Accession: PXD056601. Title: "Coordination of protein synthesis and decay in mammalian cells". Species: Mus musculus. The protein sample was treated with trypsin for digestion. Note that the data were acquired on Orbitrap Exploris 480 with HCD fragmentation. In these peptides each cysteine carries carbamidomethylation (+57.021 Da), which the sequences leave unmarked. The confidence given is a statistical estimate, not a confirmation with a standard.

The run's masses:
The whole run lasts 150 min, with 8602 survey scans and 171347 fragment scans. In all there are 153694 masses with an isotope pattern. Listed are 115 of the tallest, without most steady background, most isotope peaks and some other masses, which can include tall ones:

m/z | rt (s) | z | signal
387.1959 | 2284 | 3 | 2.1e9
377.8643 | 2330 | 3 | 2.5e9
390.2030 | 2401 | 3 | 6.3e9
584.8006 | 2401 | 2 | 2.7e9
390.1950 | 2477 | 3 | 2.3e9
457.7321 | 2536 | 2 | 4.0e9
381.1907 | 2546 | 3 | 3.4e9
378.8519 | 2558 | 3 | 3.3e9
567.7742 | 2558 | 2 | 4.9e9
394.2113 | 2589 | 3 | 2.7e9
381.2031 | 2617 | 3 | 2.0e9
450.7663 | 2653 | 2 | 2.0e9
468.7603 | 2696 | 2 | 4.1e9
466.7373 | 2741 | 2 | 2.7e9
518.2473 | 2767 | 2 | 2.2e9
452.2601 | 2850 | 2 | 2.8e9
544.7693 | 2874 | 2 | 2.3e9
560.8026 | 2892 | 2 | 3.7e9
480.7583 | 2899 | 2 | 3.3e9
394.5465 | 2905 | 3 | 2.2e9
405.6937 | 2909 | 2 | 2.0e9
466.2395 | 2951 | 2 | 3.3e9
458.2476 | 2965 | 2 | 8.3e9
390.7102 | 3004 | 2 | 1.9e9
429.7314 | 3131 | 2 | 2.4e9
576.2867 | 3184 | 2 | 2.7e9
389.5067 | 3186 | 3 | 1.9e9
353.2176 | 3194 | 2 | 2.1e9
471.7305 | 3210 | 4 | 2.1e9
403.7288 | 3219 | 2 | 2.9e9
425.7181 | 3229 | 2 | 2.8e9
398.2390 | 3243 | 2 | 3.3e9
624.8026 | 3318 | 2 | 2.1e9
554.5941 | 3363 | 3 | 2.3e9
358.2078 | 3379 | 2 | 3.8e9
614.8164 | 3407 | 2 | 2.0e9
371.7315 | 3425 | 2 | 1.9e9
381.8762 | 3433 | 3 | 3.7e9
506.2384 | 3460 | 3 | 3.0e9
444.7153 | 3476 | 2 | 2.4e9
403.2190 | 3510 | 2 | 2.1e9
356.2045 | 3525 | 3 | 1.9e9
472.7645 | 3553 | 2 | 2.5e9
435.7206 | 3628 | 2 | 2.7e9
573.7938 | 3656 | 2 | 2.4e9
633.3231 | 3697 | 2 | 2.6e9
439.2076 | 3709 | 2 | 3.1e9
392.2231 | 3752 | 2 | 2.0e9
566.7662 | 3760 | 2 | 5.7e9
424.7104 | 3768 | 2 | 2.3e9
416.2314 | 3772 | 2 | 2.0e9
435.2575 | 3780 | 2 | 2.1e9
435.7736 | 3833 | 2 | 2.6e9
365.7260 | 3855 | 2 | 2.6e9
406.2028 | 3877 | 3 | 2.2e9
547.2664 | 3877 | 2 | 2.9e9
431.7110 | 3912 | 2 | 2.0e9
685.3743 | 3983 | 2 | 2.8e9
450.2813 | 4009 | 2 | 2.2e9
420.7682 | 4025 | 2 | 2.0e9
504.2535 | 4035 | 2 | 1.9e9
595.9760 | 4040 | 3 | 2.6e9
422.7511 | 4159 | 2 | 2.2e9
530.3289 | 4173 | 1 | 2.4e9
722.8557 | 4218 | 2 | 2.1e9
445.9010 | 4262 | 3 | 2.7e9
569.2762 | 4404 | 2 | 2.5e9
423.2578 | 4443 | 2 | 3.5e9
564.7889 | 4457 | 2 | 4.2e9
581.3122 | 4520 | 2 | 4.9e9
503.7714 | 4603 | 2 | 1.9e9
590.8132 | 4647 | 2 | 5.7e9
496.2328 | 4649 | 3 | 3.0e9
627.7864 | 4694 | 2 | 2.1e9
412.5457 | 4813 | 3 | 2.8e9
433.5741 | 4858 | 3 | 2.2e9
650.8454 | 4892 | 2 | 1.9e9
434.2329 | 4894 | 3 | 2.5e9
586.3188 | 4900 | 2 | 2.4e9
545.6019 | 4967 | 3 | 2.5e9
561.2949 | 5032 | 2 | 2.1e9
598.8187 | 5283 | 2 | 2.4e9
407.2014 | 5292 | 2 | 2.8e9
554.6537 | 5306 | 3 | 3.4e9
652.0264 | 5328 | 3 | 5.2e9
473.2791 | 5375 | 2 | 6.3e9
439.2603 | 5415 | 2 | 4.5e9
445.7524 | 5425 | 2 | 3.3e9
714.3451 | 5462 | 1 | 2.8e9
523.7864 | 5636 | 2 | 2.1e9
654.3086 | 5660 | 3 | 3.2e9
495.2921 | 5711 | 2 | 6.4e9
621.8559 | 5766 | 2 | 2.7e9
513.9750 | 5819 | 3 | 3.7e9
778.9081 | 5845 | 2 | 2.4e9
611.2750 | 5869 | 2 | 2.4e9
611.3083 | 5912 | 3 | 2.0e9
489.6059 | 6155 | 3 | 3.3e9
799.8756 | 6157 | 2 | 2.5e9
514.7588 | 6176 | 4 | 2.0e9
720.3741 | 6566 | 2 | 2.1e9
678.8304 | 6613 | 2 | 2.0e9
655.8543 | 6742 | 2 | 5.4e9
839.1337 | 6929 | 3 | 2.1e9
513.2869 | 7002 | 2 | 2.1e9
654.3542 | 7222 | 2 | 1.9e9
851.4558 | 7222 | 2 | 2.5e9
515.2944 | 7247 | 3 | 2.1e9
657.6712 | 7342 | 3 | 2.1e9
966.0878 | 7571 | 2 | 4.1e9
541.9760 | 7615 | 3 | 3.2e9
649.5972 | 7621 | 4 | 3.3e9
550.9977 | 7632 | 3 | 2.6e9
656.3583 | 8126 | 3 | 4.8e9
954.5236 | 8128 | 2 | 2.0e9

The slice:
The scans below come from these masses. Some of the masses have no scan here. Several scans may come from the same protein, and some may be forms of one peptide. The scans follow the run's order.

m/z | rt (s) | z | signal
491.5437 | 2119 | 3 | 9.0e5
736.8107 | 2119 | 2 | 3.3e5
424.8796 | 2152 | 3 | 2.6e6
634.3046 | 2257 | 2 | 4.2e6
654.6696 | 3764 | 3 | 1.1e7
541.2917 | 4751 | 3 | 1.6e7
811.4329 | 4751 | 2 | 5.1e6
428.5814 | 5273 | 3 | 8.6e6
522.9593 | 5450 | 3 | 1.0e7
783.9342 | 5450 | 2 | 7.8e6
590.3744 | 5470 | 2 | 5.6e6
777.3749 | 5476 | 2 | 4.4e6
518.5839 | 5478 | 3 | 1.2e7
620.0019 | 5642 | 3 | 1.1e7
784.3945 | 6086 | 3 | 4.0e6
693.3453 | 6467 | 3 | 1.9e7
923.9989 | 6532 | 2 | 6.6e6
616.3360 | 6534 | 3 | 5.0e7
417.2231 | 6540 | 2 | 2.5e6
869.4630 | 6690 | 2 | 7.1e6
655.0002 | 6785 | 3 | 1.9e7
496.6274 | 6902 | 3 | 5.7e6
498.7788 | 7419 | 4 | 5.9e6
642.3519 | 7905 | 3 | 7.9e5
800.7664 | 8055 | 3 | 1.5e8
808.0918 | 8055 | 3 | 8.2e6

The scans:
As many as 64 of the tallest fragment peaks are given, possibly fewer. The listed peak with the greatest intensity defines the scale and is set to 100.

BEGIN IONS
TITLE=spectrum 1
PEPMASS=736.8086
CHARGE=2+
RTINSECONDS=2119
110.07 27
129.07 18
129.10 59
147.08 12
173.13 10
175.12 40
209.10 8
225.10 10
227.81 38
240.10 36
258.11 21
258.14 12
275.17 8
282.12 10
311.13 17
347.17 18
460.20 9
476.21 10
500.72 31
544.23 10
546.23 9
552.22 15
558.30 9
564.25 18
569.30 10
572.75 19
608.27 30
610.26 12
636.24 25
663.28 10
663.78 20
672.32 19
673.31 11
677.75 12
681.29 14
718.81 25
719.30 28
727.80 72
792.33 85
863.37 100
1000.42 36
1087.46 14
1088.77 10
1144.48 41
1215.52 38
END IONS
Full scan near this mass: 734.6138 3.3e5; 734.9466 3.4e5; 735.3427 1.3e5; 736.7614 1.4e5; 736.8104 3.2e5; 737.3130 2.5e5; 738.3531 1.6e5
Fragment annotation: 175.12: y1+ +R | 347.17: y3+ +GD | 476.21: y4+ +E | 636.24: y5+ +C | 792.33: y7+ +GV | 863.37: y8+ +A | 1000.42: y9+ +H | 500.72: y9++ | 1087.46: y10+ +S | 544.23: y10++ | 1144.48: y11+ +G | 572.75: y11++ | 1215.52: y12+ +A | 608.27: y12++ | 258.11: b2+ +EQ | 610.26: b6+ | 681.29: b7+ +A | 663.78: y13-NH3++ | 240.10: b2-H2O+ | 311.13: b3-H2O+ | 663.28: b7-H2O+ | 727.80: prec-H2O++ | 129.07: int. AG | 209.10: int. HA | 225.10: int. SH | 282.12: int. GSH | 110.07: H immonium
Call: EQAGSHAGVCEGDR
Match confidence: 99%
Source protein: Isoform 2 of SH2B adapter protein 1 (Sh2b1, Q91ZM2-2)

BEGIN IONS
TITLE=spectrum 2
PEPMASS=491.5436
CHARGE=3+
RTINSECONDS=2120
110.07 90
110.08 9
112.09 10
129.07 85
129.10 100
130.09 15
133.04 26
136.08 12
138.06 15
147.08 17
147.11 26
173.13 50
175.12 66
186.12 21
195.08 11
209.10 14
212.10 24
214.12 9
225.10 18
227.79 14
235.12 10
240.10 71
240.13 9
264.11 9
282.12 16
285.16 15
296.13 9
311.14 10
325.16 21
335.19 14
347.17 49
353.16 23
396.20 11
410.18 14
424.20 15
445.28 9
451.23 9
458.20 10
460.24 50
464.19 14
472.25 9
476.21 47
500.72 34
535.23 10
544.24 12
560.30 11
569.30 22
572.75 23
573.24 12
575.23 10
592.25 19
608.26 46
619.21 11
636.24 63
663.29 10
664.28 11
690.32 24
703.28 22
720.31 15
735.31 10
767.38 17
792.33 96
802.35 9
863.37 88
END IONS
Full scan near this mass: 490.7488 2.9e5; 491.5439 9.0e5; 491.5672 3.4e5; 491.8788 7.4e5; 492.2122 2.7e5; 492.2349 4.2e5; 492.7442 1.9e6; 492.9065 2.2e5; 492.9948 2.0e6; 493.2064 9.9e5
Same neutral mass as scan 1, at another charge and at about the same time. Recurring here: scan 1's y4+, y5+, y7+, y8+, y9++, y10++, y11++ and y12++.
Fragment annotation: 175.12: y1+ +R | 347.17: y3+ +GD | 476.21: y4+ +E | 636.24: y5+ +C | 735.31: y6+ +V | 792.33: y7+ +G | 863.37: y8+ +A | 500.72: y9++ +H | 544.24: y10++ +S | 572.75: y11++ +G | 608.26: y12++ +A | 592.25: b12++ | 458.20: y4-H2O+ | 619.21: y5-NH3+ | 535.23: y10-H2O++ | 240.10: b2-H2O+ | 311.14: b3-H2O+ | 663.29: b7-H2O+ | 664.28: b7-NH3+ | 720.31: b8-H2O+ | 129.07: int. AG | 209.10: int. HA | 225.10: int. SH | 264.11: int. GSH-H2O | 282.12: int. GSH | 296.13: int. SHA | 353.16: int. AGSH | 110.07: H immonium | 112.09: R-NH3 immonium | 133.04: C(cam) immonium
Call: EQAGSHAGVCEGDR
Match confidence: 99%
Source protein: Isoform 2 of SH2B adapter protein 1 (Sh2b1, Q91ZM2-2)

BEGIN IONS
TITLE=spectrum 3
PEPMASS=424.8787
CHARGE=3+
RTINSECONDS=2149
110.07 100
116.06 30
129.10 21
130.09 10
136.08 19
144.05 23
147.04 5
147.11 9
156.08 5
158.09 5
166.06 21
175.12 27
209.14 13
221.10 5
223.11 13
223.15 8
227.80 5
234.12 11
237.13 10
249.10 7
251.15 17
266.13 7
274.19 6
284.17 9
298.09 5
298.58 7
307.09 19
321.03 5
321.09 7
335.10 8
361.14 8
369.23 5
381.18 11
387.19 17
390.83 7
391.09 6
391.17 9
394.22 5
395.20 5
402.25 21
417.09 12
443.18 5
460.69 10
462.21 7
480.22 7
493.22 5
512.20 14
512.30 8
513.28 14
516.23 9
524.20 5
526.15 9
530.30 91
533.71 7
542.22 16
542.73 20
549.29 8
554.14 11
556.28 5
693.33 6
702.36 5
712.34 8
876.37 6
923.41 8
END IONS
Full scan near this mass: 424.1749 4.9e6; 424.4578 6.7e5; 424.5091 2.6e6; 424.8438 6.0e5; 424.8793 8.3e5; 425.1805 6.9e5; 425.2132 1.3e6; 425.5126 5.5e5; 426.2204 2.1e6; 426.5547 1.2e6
Fragment annotation: 147.11: y1+ +K | 284.17: y2+ +H | 549.29: y4+ +HQ | 923.41: y7+ +DQM | 462.21: y7++ | 387.19: y9+++ +HV | 251.15: b2+ +IH | 129.10: y1-H2O+ | 130.09: y1-NH3+ | 394.22: y3-H2O+ | 395.20: y3-NH3+ | 223.15: a2+ | 480.22: int. HVDQ | 110.07: H immonium
Call: IHVDQMHQHK
Match confidence: 99%
Source protein: Intraflagellar transport protein 57 homolog (Ift57, Q8BXG3)

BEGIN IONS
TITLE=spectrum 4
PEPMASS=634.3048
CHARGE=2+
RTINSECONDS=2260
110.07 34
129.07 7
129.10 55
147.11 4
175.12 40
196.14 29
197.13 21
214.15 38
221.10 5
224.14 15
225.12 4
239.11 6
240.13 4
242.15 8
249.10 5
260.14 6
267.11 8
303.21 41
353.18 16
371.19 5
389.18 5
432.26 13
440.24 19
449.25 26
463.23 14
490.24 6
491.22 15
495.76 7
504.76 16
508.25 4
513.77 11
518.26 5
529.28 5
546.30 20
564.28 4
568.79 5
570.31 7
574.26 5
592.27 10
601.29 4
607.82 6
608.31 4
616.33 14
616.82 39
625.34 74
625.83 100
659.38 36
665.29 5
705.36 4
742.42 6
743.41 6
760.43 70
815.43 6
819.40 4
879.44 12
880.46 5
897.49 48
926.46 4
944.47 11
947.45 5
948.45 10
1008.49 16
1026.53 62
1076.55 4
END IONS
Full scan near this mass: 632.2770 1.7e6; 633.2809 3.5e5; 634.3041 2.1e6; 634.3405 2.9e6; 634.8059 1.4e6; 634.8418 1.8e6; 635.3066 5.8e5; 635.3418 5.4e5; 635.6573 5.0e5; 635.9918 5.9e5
Fragment annotation: 147.11: y1+ +K | 518.26: y4+ +NQE | 665.29: y5+ +M(+15.99) | 879.44: y7+ +TI | 568.79: y9++ +KE | 260.14: b2+ +MK | 389.18: b3+ +E | 490.24: b4+ +T | 129.10: y1-H2O+ | 815.43: y7-CH4SO+ | 944.47: y8-CH4SO+
Call: MKETIM(+15.99)NQEK
Match confidence: 70%
Source protein: Transcription factor BTF3 (Btf3, Q64152), if the peptide is right

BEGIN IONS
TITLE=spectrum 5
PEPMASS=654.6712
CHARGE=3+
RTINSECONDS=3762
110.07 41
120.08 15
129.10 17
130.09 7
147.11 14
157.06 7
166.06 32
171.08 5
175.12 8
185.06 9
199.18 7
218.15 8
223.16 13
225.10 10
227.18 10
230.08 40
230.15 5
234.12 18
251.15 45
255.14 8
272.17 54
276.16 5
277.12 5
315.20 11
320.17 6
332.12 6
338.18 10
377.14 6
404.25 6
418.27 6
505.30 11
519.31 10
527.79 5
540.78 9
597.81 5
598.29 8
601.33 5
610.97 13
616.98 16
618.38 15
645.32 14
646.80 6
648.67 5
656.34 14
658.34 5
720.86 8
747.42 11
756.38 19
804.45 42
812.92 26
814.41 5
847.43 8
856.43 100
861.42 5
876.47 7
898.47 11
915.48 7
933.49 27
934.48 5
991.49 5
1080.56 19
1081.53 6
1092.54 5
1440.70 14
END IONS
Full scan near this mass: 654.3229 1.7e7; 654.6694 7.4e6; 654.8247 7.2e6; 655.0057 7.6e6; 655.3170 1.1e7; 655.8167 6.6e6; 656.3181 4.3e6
Fragment annotation: 175.12: y1+ +R | 272.17: y2+ +P | 601.33: y5+ +ISE | 898.47: y8+ +PAE | 527.79: y9++ +R | 656.34: y12++ +GAE | 1440.70: y13+ +E | 720.86: y13++ | 756.38: y14++ +A | 812.92: y15++ +L | 856.43: y16++ +S | 616.98: y17+++ +H | 251.15: b2+ +IH | 338.18: b3+ +S | 255.14: y2-NH3+ | 847.43: y16-H2O++ | 320.17: b3-H2O+ | 223.16: a2+ | 648.67: prec-H2O+++ | 225.10: int. HS | 110.07: H immonium
Call: IHSLAEGAERPAEISEPR
Match confidence: 99%
Source protein: Large ribosomal subunit protein uL4m (Mrpl4, Q9DCU6)

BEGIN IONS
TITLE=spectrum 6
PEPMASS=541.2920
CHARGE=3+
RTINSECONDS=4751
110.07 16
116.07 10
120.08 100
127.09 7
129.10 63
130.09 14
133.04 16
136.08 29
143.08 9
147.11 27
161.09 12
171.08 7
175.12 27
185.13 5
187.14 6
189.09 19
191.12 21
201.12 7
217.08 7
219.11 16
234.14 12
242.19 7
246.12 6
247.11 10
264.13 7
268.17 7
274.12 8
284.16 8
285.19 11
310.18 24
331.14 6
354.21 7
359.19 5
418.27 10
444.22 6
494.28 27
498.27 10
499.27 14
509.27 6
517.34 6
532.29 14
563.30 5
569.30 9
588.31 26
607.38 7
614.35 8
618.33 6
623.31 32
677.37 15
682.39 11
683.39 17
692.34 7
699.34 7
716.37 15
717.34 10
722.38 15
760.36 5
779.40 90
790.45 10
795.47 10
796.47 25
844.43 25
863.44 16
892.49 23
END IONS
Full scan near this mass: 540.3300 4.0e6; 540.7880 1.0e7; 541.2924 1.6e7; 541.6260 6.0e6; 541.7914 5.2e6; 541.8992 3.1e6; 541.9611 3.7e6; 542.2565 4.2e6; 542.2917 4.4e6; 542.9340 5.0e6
Fragment annotation: 147.11: y1+ +K | 310.18: y2+ +Y | 607.38: y5+ +IAI | 242.19: b2+ +LK | 129.10: y1-H2O+ | 130.09: y1-NH3+ | 133.04: C(cam) immonium | 136.08: Y immonium
Call: LKQELCDQIAIYK
Match confidence: 90%
Source protein: ATP-dependent RNA helicase DDX24 (Ddx24, Q9ESV0)

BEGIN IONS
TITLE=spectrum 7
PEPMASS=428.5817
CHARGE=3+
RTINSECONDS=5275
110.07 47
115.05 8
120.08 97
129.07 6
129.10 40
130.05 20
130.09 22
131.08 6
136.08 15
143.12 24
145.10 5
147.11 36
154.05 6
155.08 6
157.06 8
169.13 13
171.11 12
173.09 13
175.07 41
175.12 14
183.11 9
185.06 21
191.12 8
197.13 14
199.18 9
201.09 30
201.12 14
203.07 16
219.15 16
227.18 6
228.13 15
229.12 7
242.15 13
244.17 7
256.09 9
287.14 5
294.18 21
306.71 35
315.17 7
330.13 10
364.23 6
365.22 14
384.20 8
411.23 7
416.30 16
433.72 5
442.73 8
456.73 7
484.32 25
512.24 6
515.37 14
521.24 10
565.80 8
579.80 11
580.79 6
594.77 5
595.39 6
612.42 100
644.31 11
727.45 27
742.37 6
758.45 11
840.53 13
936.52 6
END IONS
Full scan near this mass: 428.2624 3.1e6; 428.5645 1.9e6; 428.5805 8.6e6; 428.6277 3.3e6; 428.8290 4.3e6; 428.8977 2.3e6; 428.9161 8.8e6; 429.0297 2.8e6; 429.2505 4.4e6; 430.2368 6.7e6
Fragment annotation: 147.11: y1+ +K | 416.30: y3+ +LR | 515.37: y4+ +V | 612.42: y5+ +P | 306.71: y5++ | 727.45: y6+ +D | 364.23: y6++ | 840.53: y7+ +L | 203.07: b2+ +DS | 129.10: y1-H2O+ | 130.09: y1-NH3+ | 595.39: y5-NH3+ | 185.06: b2-H2O+ | 256.09: b3-H2O+ | 175.07: a2+ | 242.15: int. AGL
Call: DSAGLLDPVLRK
Match confidence: 99%
Source protein: Large ribosomal subunit protein uL4m (Mrpl4, Q9DCU6)

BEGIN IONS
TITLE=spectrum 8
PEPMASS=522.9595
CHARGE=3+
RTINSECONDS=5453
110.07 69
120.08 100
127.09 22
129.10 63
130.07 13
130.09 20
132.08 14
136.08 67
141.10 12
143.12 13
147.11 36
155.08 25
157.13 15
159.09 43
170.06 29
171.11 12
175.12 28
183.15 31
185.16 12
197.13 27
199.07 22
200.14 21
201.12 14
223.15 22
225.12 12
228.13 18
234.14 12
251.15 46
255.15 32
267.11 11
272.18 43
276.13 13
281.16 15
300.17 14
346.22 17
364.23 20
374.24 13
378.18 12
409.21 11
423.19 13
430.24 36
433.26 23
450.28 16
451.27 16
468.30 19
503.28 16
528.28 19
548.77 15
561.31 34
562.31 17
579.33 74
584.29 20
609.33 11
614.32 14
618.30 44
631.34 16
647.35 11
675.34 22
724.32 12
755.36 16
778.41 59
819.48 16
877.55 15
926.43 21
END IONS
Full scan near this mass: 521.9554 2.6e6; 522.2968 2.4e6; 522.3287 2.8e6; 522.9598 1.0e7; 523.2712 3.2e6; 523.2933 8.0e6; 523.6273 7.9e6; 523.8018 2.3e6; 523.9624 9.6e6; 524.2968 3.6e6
Fragment annotation: 147.11: y1+ +K | 374.24: y3+ +NL | 503.28: y4+ +E | 631.34: y5+ +Q | 778.41: y6+ +F | 251.15: b2+ +HL | 364.23: b3+ +L | 451.27: b4+ +S | 579.33: b5+ +Q | 129.10: y1-H2O+ | 130.09: y1-NH3+ | 614.32: y5-NH3+ | 346.22: b3-H2O+ | 433.26: b4-H2O+ | 561.31: b5-H2O+ | 281.16: b5-H2O++ | 223.15: a2+ | 110.07: H immonium | 120.08: F immonium
Call: HLLSQPLFQENLK
Match confidence: 99%
Source protein: ATP-dependent RNA helicase DDX24 (Ddx24, Q9ESV0)
Likely also present: WLVAGLGNHGMPGTR (3+), giving 175.12: y1+ | 300.17: b2+ | 430.24: y4+ | 618.30: y6+ | 755.36: y7+ | 926.43: y9+

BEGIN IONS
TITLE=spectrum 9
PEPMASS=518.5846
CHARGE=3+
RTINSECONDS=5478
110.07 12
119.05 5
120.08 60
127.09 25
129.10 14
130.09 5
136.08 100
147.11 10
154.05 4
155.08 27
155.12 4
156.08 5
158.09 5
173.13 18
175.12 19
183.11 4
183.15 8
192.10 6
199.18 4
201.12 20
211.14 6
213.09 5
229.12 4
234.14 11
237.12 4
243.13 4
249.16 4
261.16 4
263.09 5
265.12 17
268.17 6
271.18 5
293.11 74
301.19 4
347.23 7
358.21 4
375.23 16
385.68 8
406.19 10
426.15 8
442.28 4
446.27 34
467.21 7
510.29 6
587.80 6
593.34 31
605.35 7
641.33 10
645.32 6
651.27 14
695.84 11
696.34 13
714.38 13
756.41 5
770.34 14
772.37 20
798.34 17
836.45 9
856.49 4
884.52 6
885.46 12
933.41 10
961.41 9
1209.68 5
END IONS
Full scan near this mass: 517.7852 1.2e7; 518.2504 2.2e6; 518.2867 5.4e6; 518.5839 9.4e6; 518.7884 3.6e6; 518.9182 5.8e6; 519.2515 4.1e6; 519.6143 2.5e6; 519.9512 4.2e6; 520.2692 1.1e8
Fragment annotation: 175.12: y1+ +R | 375.23: y3+ +SI | 446.27: y4+ +A | 593.34: y5+ +F | 756.41: y6+ +Y | 587.80: y9++ +RDF | 645.32: y10++ +D | 695.84: y11++ +T | 265.12: b2+ +YT | 651.27: b5+ +DRD | 798.34: b6+ +F | 961.41: b7+ +Y | 158.09: y1-NH3+ | 271.18: y2-NH3+ | 358.21: y3-NH3+ | 885.46: y7-H2O+ | 237.12: a2+ | 770.34: a6+ | 933.41: a7+ | 173.13: int. SI-CO | 183.11: int. SI-H2O | 201.12: int. SI | 120.08: F immonium | 136.08: Y immonium | 696.34: y11++ iso1
Call: YTDRDFYFASIR
Match confidence: 99%
Source protein: Predicted gene, 55359 (Gm55359, A0A2I3BQS8)

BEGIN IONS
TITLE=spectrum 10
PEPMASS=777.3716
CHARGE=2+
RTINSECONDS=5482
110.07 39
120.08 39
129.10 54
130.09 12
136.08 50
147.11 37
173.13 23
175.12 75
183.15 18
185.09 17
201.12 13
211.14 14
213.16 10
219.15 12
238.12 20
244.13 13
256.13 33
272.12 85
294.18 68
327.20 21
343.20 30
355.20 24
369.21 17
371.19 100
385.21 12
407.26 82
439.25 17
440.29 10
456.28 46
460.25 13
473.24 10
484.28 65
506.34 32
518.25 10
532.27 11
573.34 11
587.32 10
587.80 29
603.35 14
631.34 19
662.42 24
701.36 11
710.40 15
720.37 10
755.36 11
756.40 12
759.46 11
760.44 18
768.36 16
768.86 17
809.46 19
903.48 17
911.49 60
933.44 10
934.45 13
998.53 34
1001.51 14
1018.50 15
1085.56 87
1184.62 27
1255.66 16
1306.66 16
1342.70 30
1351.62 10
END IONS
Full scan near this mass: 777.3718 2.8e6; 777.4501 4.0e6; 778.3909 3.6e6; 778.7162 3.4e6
Same neutral mass as scan 9, in a different charge state and at about the same time. Recurring here: that scan's y1+, y6+ and y9++.
Fragment annotation: 175.12: y1+ +R | 756.40: y6+ | 903.48: y7+ +F | 1018.50: y8+ +D | 587.80: y9++ +R | 768.36: prec-H2O++ | 768.86: prec-NH3++ | 120.08: F immonium | 136.08: Y immonium
Call: YTDRDFYFASIR
Match confidence: 90%
Source protein: Predicted gene, 55359 (Gm55359, A0A2I3BQS8)
Likely also present: IPSAVSSPLNSPLDR (2+), giving 211.14: b2+ | 369.21: b4+ | 587.32: y5+ | 701.36: y6+ | 911.49: y8+ | 998.53: y9+ | 1085.56: y10+ | 1184.62: y11+ | 1255.66: y12+ | 1342.70: y13+

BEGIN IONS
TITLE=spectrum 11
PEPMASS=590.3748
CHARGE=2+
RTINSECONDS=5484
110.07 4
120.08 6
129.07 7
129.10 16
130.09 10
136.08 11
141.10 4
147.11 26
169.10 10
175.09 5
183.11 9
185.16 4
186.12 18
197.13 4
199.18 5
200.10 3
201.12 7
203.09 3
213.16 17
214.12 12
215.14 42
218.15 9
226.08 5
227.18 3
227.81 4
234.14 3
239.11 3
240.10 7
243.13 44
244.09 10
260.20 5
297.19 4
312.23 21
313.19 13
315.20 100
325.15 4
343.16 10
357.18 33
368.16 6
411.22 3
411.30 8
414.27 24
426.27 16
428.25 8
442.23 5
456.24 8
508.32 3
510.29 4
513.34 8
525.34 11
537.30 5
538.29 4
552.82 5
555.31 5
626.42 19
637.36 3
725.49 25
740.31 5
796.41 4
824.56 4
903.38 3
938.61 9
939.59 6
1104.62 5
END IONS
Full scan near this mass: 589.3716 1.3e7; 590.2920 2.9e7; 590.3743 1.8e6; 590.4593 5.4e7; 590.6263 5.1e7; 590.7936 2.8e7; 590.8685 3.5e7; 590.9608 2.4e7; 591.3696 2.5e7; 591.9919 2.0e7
Fragment annotation: none made
Call: unassigned

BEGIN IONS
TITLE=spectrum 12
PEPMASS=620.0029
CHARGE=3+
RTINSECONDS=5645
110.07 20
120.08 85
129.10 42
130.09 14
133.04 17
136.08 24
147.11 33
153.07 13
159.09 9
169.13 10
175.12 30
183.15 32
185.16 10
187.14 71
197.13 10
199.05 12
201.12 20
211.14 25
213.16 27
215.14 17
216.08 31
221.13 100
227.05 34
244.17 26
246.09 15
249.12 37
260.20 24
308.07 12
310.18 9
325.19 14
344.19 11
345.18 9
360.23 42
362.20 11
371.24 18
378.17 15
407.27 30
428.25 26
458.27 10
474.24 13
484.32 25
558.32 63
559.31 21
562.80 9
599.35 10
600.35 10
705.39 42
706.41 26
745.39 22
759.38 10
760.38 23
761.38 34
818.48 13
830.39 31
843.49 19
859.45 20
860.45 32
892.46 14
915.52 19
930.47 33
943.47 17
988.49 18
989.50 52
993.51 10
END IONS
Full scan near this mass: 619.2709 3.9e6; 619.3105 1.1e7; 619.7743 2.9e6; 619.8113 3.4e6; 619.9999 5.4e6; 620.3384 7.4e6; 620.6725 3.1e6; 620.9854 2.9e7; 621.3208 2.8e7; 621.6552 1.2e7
Fragment annotation: 147.11: y1+ +K | 362.20: y3+ +QS | 558.32: y5+ +PV | 705.39: y6+ +F | 818.48: y7+ +L | 915.52: y8+ +P | 458.27: y8++ | 215.14: b2+ +TL | 830.39: b7+ | 943.47: b8+ +I | 129.10: y1-H2O+ | 130.09: y1-NH3+ | 344.19: y3-H2O+ | 345.18: y3-NH3+ | 197.13: b2-H2O+ | 325.19: b3-H2O+ | 187.14: a2+ | 120.08: F immonium
Call: TLQKDEDIPLFPVQSK
Match confidence: 99%
Source protein: ATP-dependent RNA helicase DDX24 (Ddx24, Q9ESV0)

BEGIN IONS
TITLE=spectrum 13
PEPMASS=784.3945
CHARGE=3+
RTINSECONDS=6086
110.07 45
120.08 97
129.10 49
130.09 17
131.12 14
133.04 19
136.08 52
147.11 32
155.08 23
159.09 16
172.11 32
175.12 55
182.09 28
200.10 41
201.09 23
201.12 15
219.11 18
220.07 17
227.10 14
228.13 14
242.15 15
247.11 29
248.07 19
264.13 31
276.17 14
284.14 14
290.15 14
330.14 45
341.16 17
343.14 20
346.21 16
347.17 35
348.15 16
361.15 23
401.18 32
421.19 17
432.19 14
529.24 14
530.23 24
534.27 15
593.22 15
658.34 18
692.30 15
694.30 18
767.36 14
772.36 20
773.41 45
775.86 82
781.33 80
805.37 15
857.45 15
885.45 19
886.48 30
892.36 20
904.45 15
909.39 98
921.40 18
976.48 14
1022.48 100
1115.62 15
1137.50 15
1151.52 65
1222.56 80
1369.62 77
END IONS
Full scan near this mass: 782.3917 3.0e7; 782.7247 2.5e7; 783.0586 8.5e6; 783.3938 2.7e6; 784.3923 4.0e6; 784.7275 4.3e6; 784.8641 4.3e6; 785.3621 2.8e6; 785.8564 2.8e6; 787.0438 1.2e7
Fragment annotation: 147.11: y1+ +K | 346.21: y3+ +AQ | 773.41: y7+ | 886.48: y8+ +L | 1115.62: y10+ +TQ | 248.07: b2+ +CS | 361.15: b3+ +L | 432.19: b4+ +A | 1137.50: b10+ | 129.10: y1-H2O+ | 130.09: y1-NH3+ | 343.14: b3-H2O+ | 133.04: a1+ | 220.07: a2+ | 110.07: H immonium
Call: CSLALPHDENVTQLGQELAQK
Match confidence: 90%
Source protein: Zinc finger CCCH type containing 7B (Zc3h7b, F8VPP8)
Likely also present: QAFAELQSCLMDR (2+), giving 175.12: y1+ | 200.10: b2+ | 290.15: y2+ | 347.17: b3+ | 421.19: y3+ | 534.27: y4+ | 694.30: y5+ | 781.33: y6+ | 909.39: y7+ | 1022.48: y8+ | 1151.52: y9+ | 1222.56: y10+ | 1369.62: y11+

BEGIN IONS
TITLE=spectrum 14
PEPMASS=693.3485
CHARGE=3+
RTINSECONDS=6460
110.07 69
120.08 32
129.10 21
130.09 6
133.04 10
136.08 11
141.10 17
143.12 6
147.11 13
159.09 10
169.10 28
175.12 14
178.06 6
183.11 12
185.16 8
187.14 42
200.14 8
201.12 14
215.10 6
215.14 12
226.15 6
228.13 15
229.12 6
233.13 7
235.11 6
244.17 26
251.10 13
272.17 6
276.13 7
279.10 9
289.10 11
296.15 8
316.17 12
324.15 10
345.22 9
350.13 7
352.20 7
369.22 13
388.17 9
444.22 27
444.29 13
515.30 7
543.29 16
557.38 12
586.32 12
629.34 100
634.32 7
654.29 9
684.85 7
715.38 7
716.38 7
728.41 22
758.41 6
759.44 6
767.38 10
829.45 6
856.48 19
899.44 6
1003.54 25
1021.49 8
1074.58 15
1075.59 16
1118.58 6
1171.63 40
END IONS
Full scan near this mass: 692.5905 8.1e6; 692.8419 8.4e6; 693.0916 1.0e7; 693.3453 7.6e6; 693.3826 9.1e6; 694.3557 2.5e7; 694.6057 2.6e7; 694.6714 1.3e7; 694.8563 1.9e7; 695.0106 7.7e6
Fragment annotation: 147.11: y1+ +K | 244.17: y2+ +P | 324.15: b2+ +HW | 654.29: b6+ | 767.38: b7+ +L | 129.10: y1-H2O+ | 130.09: y1-NH3+ | 226.15: y2-H2O+ | 296.15: a2+ | 110.07: H immonium | 159.09: W immonium
Call: HWGSSVLLVDLTHEEMPK
Match confidence: 90%
Source protein: Large ribosomal subunit protein uL4m (Mrpl4, Q9DCU6)
Likely also present: TLPAFQVPYPPR (2+), giving 175.12: y1+ | 215.14: b2+ | 272.17: y2+ | 369.22: y3+ | 629.34: y5+ | 728.41: y6+ | 1003.54: y8+ | 1074.58: y9+ | 1171.63: y10+

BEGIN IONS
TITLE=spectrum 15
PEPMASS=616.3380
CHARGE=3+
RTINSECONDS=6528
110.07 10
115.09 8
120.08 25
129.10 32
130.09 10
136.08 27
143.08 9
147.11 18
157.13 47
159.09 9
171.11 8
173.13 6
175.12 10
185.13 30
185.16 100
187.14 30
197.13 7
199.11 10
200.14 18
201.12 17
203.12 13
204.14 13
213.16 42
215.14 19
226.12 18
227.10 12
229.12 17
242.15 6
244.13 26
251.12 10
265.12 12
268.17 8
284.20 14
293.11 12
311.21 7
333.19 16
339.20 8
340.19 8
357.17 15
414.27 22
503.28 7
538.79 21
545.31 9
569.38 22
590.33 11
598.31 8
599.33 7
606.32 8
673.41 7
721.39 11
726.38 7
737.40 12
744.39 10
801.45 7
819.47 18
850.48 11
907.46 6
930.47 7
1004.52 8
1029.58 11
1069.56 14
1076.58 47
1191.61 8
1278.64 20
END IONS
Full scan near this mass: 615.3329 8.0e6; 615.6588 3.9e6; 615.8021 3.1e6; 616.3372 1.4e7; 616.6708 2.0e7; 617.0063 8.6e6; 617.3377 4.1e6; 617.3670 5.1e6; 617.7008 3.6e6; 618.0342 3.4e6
Fragment annotation: 147.11: y1+ +K | 333.19: y2+ +W | 590.33: y4+ +KE | 737.40: y5+ +F | 850.48: y6+ +L | 1076.58: y8+ +PE | 538.79: y8++ | 1191.61: y9+ +D | 1278.64: y10+ +S | 213.16: b2+ +IV | 284.20: b3+ +A | 129.10: y1-H2O+ | 130.09: y1-NH3+ | 185.16: a2+ | 226.12: int. AAT-H2O | 242.15: int. VAA | 244.13: int. AAT | 340.19: int. PEL | 744.39: int. PELFKE | 120.08: F immonium | 159.09: W immonium
Call: IVAATLSDPELFKEWK
Match confidence: 99%
Source protein: Aspartate aminotransferase, cytoplasmic (Got1, P05201)

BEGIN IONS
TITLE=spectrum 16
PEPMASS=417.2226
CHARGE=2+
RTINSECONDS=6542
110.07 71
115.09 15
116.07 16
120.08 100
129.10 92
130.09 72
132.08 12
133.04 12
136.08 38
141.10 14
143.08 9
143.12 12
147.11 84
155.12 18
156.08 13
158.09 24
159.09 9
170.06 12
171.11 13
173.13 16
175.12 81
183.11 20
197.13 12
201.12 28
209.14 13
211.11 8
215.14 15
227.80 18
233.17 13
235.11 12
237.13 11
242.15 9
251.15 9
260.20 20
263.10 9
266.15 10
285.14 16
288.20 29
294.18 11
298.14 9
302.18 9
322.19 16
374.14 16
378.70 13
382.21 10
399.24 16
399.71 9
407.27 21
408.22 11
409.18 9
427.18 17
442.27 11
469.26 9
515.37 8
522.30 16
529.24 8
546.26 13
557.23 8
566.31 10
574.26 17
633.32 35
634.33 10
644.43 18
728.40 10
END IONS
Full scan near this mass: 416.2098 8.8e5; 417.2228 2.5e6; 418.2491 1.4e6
Fragment annotation: 147.11: y1+ +K | 260.20: y2+ +L | 407.27: y3+ +F | 211.11: b2+ +(-17.03)-QV | 427.18: b4+ +ES | 574.26: b5+ +F | 129.10: y1-H2O+ | 130.09: y1-NH3+ | 409.18: b4-H2O+ | 557.23: b5-NH3+ | 183.11: a2+ | 546.26: a5+ | 408.22: prec-H2O++ | 120.08: F immonium
Call: (-17.03)-QVESFLK
Match confidence: 95%
Source protein: Kinesin-like protein KIF22 (Kif22, Q3V300)

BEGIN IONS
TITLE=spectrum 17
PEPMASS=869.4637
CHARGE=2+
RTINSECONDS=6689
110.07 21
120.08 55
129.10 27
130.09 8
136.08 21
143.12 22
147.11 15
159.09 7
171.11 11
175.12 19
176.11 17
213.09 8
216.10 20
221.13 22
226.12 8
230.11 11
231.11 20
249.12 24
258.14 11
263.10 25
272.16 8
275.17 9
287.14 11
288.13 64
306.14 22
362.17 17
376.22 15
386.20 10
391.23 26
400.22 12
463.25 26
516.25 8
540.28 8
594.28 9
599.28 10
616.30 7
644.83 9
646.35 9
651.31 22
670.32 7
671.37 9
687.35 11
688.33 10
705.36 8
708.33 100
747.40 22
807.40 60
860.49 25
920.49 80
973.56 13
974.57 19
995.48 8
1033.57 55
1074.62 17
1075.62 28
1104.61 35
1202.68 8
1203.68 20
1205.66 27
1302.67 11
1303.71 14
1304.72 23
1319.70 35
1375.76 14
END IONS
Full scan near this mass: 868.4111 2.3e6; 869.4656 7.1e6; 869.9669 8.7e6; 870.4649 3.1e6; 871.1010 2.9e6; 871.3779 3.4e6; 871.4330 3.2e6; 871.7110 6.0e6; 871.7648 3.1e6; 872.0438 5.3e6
Fragment annotation: 147.11: y1+ +K | 275.17: y2+ +Q | 376.22: y3+ +T | 463.25: y4+ +S | 651.31: y6+ +GM | 708.33: y7+ +G | 807.40: y8+ +V | 920.49: y9+ +L | 1033.57: y10+ +I | 1104.61: y11+ +A | 1205.66: y12+ +T | 1319.70: y13+ +N | 249.12: b2+ +FT | 306.14: b3+ +G | 705.36: b7+ | 129.10: y1-H2O+ | 130.09: y1-NH3+ | 258.14: y2-NH3+ | 1302.67: y13-NH3+ | 231.11: b2-H2O+ | 288.13: b3-H2O+ | 516.25: b5-NH3+ | 616.30: b6-H2O+ | 687.35: b7-H2O+ | 688.33: b7-NH3+ | 221.13: a2+ | 143.12: int. GI-CO | 171.11: int. GI | 216.10: int. NT | 230.11: int. TQ | 272.16: int. TGI | 287.14: int. NTA | 386.20: int. TGIN | 400.22: int. INTA | 120.08: F immonium
Call: FTGINTAILVGGMSTQK
Match confidence: 99%
Source protein: ATP-dependent RNA helicase DDX24 (Ddx24, Q9ESV0)

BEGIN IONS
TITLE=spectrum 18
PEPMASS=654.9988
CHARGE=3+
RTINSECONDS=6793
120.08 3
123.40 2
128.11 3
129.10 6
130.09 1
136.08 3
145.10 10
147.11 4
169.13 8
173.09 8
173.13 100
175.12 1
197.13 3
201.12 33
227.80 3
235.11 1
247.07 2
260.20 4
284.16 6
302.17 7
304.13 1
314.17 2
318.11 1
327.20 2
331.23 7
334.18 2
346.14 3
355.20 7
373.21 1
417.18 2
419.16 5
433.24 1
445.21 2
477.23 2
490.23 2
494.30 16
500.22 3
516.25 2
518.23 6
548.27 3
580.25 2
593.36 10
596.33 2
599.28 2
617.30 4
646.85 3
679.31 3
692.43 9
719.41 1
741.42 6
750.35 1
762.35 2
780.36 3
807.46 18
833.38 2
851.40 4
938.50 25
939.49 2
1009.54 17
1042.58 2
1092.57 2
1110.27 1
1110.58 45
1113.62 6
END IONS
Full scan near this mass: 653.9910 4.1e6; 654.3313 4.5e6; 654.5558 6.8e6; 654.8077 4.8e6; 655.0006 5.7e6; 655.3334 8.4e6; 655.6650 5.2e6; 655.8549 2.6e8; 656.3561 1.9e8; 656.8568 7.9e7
Fragment annotation: none made
Call: unknown
Seems to contain ions of: TVTAMDVVYALK (2+), giving 147.11: y1+ | 201.12: b2+ | 260.20: y2+ | 302.17: b3+ | 331.23: y3+ | 373.21: b4+ | 494.30: y4+ | 593.36: y5+ | 692.43: y6+ | 807.46: y7+ | 938.50: y8+ | 1009.54: y9+ | 1110.58: y10+

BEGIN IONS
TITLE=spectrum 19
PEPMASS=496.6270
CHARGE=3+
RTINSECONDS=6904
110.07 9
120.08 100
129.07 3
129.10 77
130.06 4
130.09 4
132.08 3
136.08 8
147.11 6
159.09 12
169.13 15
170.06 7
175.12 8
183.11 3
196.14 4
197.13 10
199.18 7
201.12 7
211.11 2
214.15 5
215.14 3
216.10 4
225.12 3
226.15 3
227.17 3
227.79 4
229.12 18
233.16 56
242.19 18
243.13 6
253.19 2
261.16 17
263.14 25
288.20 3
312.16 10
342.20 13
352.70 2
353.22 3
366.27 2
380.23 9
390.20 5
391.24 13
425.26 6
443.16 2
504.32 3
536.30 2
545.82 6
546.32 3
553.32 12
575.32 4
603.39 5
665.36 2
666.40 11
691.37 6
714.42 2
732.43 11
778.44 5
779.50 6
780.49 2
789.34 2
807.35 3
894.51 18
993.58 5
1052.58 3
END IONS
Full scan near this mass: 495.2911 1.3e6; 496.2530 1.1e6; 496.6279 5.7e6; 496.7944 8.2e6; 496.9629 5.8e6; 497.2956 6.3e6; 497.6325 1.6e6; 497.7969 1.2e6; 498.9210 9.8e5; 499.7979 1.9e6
Fragment annotation: 175.12: y1+ +R | 288.20: y2+ +L | 425.26: y3+ +H | 553.32: y4+ +Q | 666.40: y5+ +L | 894.51: y7+ +DI | 993.58: y8+ +V | 545.82: y9++ +P | 225.12: b2-NH3+ | 380.23: b4-H2O+ | 691.37: b7-H2O+ | 214.15: a2+ | 110.07: H immonium
Call: QLGVPVDILQHLR
Match confidence: 99%
Source protein: 1600012F09Rik protein (Yae1d1, Q5XK20)

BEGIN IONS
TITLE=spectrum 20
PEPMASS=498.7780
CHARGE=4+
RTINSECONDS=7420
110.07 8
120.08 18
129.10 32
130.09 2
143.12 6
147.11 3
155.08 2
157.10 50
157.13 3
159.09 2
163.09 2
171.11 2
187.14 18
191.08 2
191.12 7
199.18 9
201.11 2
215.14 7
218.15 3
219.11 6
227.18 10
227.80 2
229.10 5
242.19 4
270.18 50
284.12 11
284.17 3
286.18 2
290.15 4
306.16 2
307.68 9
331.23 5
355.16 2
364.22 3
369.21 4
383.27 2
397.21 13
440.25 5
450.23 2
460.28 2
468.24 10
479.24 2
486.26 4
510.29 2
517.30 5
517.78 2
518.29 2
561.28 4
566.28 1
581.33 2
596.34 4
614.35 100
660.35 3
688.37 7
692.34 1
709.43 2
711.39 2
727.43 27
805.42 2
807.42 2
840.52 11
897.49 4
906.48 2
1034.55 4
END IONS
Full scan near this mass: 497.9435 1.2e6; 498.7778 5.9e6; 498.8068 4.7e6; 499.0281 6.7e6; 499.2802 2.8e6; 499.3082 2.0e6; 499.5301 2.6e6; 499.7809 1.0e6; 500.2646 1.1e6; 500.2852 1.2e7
Fragment annotation: 147.11: y1+ +K | 284.17: y2+ +H | 711.39: y5+ +LQW | 897.49: y7+ +SV | 1034.55: y8+ +H | 517.78: y8++ | 688.37: y11++ +PMI | 215.14: b2+ +TL | 286.18: b3+ +A | 129.10: y1-H2O+ | 130.09: y1-NH3+ | 187.14: a2+ | 110.07: H immonium | 120.08: F immonium | 159.09: W immonium
Call: TLAFAIPMIHSVLQWHK
Match confidence: 99%
Source protein: ATP-dependent RNA helicase DDX24 (Ddx24, Q9ESV0)

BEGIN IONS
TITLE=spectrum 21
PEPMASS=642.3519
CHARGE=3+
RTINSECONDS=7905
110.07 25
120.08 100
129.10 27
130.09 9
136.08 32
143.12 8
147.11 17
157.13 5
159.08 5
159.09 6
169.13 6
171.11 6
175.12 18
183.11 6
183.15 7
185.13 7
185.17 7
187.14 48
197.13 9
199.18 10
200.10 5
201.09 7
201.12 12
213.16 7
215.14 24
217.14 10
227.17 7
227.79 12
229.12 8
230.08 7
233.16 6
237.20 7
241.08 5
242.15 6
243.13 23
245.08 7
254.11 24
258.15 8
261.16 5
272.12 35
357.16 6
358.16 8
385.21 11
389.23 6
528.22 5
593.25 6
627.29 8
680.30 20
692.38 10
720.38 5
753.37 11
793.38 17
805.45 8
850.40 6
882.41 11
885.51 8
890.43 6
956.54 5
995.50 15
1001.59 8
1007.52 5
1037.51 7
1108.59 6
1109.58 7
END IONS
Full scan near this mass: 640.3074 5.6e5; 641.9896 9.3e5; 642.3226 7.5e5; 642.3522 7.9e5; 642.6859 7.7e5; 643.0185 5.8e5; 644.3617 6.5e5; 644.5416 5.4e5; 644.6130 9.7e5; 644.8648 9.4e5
Fragment annotation: 147.11: y1+ +K | 593.25: y5+ | 680.30: y6+ +S | 793.38: y7+ +L | 1007.52: y9+ +TL | 243.13: b2+ +LE | 692.38: b6+ | 805.45: b7+ +I | 129.10: y1-H2O+ | 130.09: y1-NH3+ | 258.15: y2-H2O+ | 1001.59: b9-H2O+ | 215.14: a2+ | 110.07: H immonium
Call: LEALHQILTLLSGMEEK
Match confidence: 99%
Source protein: HECT-type E3 ubiquitin transferase (Herc1, E9PZP8)

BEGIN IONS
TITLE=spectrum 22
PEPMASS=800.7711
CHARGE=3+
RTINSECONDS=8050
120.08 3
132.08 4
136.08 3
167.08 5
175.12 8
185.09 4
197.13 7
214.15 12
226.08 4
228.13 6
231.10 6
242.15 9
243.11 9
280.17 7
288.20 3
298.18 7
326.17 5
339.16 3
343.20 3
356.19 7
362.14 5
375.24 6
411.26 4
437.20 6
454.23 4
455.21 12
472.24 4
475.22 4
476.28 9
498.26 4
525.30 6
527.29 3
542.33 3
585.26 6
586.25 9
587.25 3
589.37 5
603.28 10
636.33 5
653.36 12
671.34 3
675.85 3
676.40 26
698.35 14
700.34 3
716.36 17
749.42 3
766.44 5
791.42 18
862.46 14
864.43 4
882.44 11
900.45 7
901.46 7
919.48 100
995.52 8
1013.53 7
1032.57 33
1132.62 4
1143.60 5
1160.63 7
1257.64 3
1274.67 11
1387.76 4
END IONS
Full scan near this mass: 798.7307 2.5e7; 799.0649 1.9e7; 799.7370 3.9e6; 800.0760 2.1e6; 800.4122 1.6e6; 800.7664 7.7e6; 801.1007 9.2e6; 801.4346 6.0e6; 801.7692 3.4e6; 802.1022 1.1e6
Fragment annotation: 175.12: y1+ +R | 288.20: y2+ +L | 375.24: y3+ +S | 476.28: y4+ +T | 589.37: y5+ +L | 676.40: y6+ +S | 791.42: y7+ +D | 862.46: y8+ +A | 919.48: y9+ +G | 1032.57: y10+ +L | 1160.63: y11+ +Q | 1274.67: y12+ +N | 1387.76: y13+ +L | 242.15: b2+ +QL | 343.20: b3+ +T | 472.24: b4+ +E | 603.28: b5+ +M | 716.36: b6+ +L | 900.45: b8+ +PS | 1013.53: b9+ +I | 901.46: y9-H2O+ | 1143.60: y11-NH3+ | 1257.64: y12-NH3+ | 326.17: b3-NH3+ | 454.23: b4-H2O+ | 455.21: b4-NH3+ | 585.26: b5-H2O+ | 586.25: b5-NH3+ | 698.35: b6-H2O+ | 882.44: b8-H2O+ | 995.52: b9-H2O+ | 214.15: a2+ | 167.08: int. PS-H2O | 185.09: int. PS | 228.13: int. LN | 231.10: int. TE | 243.11: int. NQ | 280.17: int. LPS-H2O | 298.18: int. LPS | 356.19: int. LNQ | 362.14: int. TEM | 411.26: int. LPSI | 475.22: int. LTEM | 525.30: int. PSILN | 653.36: int. PSILNQ
Call: QLTEMLPSILNQLGADSLTSLR
Match confidence: 90%
Source protein: Transcription factor BTF3 (Btf3, Q64152)

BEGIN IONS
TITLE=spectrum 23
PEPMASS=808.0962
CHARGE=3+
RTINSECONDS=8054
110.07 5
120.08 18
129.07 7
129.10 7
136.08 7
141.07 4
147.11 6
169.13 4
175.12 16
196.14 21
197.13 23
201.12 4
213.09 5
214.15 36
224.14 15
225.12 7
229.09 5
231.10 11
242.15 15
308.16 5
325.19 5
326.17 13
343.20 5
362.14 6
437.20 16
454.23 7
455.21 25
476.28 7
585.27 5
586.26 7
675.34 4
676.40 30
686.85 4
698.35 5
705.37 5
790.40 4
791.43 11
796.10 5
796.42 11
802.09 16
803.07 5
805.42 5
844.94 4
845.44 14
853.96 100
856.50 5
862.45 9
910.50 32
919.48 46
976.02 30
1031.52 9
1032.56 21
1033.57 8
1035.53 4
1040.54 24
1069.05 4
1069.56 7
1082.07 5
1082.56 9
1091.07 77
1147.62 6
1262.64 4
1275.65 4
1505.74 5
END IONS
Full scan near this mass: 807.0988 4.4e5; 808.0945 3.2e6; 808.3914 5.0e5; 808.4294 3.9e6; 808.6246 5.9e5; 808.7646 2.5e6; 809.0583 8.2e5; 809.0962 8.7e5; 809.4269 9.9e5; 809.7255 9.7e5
Fragment annotation: none made
Call: no peptide assigned

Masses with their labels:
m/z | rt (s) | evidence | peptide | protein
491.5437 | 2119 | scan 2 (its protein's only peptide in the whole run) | EQAGSHAGVCEGDR | Sh2b1 (rests on one peptide)
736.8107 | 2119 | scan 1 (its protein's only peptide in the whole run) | EQAGSHAGVCEGDR | Sh2b1 (rests on one peptide)
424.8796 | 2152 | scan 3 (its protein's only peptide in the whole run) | IHVDQMHQHK | Ift57 (rests on one peptide)
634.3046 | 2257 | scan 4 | MKETIM(+15.99)NQEK (uncertain) | Btf3, if the peptide is right
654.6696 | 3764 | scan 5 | IHSLAEGAERPAEISEPR | Mrpl4
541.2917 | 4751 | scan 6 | LKQELCDQIAIYK | Ddx24
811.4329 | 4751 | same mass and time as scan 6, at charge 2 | LKQELCDQIAIYK | Ddx24
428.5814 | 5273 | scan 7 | DSAGLLDPVLRK | Mrpl4
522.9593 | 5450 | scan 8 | HLLSQPLFQENLK | Ddx24
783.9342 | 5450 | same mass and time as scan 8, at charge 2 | HLLSQPLFQENLK | Ddx24
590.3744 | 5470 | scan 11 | unassigned | -
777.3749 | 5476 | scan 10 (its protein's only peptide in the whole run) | YTDRDFYFASIR | Predicted gene, 55359 (A0A2I3BQS8) (rests on one peptide)
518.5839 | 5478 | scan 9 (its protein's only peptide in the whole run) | YTDRDFYFASIR | Predicted gene, 55359 (A0A2I3BQS8) (rests on one peptide)
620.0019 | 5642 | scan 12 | TLQKDEDIPLFPVQSK | Ddx24
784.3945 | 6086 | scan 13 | CSLALPHDENVTQLGQELAQK | Zc3h7b
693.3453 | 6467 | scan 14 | HWGSSVLLVDLTHEEMPK | Mrpl4
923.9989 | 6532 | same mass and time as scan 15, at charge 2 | IVAATLSDPELFKEWK | Got1
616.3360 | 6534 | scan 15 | IVAATLSDPELFKEWK | Got1
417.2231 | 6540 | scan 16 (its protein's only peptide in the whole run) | (-17.03)-QVESFLK | Kif22 (rests on one peptide)
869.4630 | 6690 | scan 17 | FTGINTAILVGGMSTQK | Ddx24
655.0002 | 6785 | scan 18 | unassigned | -
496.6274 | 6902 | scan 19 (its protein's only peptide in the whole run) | QLGVPVDILQHLR | Yae1d1 (rests on one peptide)
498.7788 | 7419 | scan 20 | TLAFAIPMIHSVLQWHK | Ddx24
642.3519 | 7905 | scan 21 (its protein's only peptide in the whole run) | LEALHQILTLLSGMEEK | Herc1 (rests on one peptide)
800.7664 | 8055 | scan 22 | QLTEMLPSILNQLGADSLTSLR | Btf3
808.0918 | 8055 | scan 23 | unassigned | -

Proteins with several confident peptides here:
- Scans 5, 7 and 14: 3 peptides of Large ribosomal subunit protein uL4m (Mrpl4, Q9DCU6). These scans cover residues 21-50 and 211-228 of its 294 residues.
- Scans 6, 8, 12, 17 and 20: 5 peptides of ATP-dependent RNA helicase DDX24 (Ddx24, Q9ESV0). These scans cover residues 245-261, 369-381, 413-429, 705-720 and 794-806 of its 857 residues.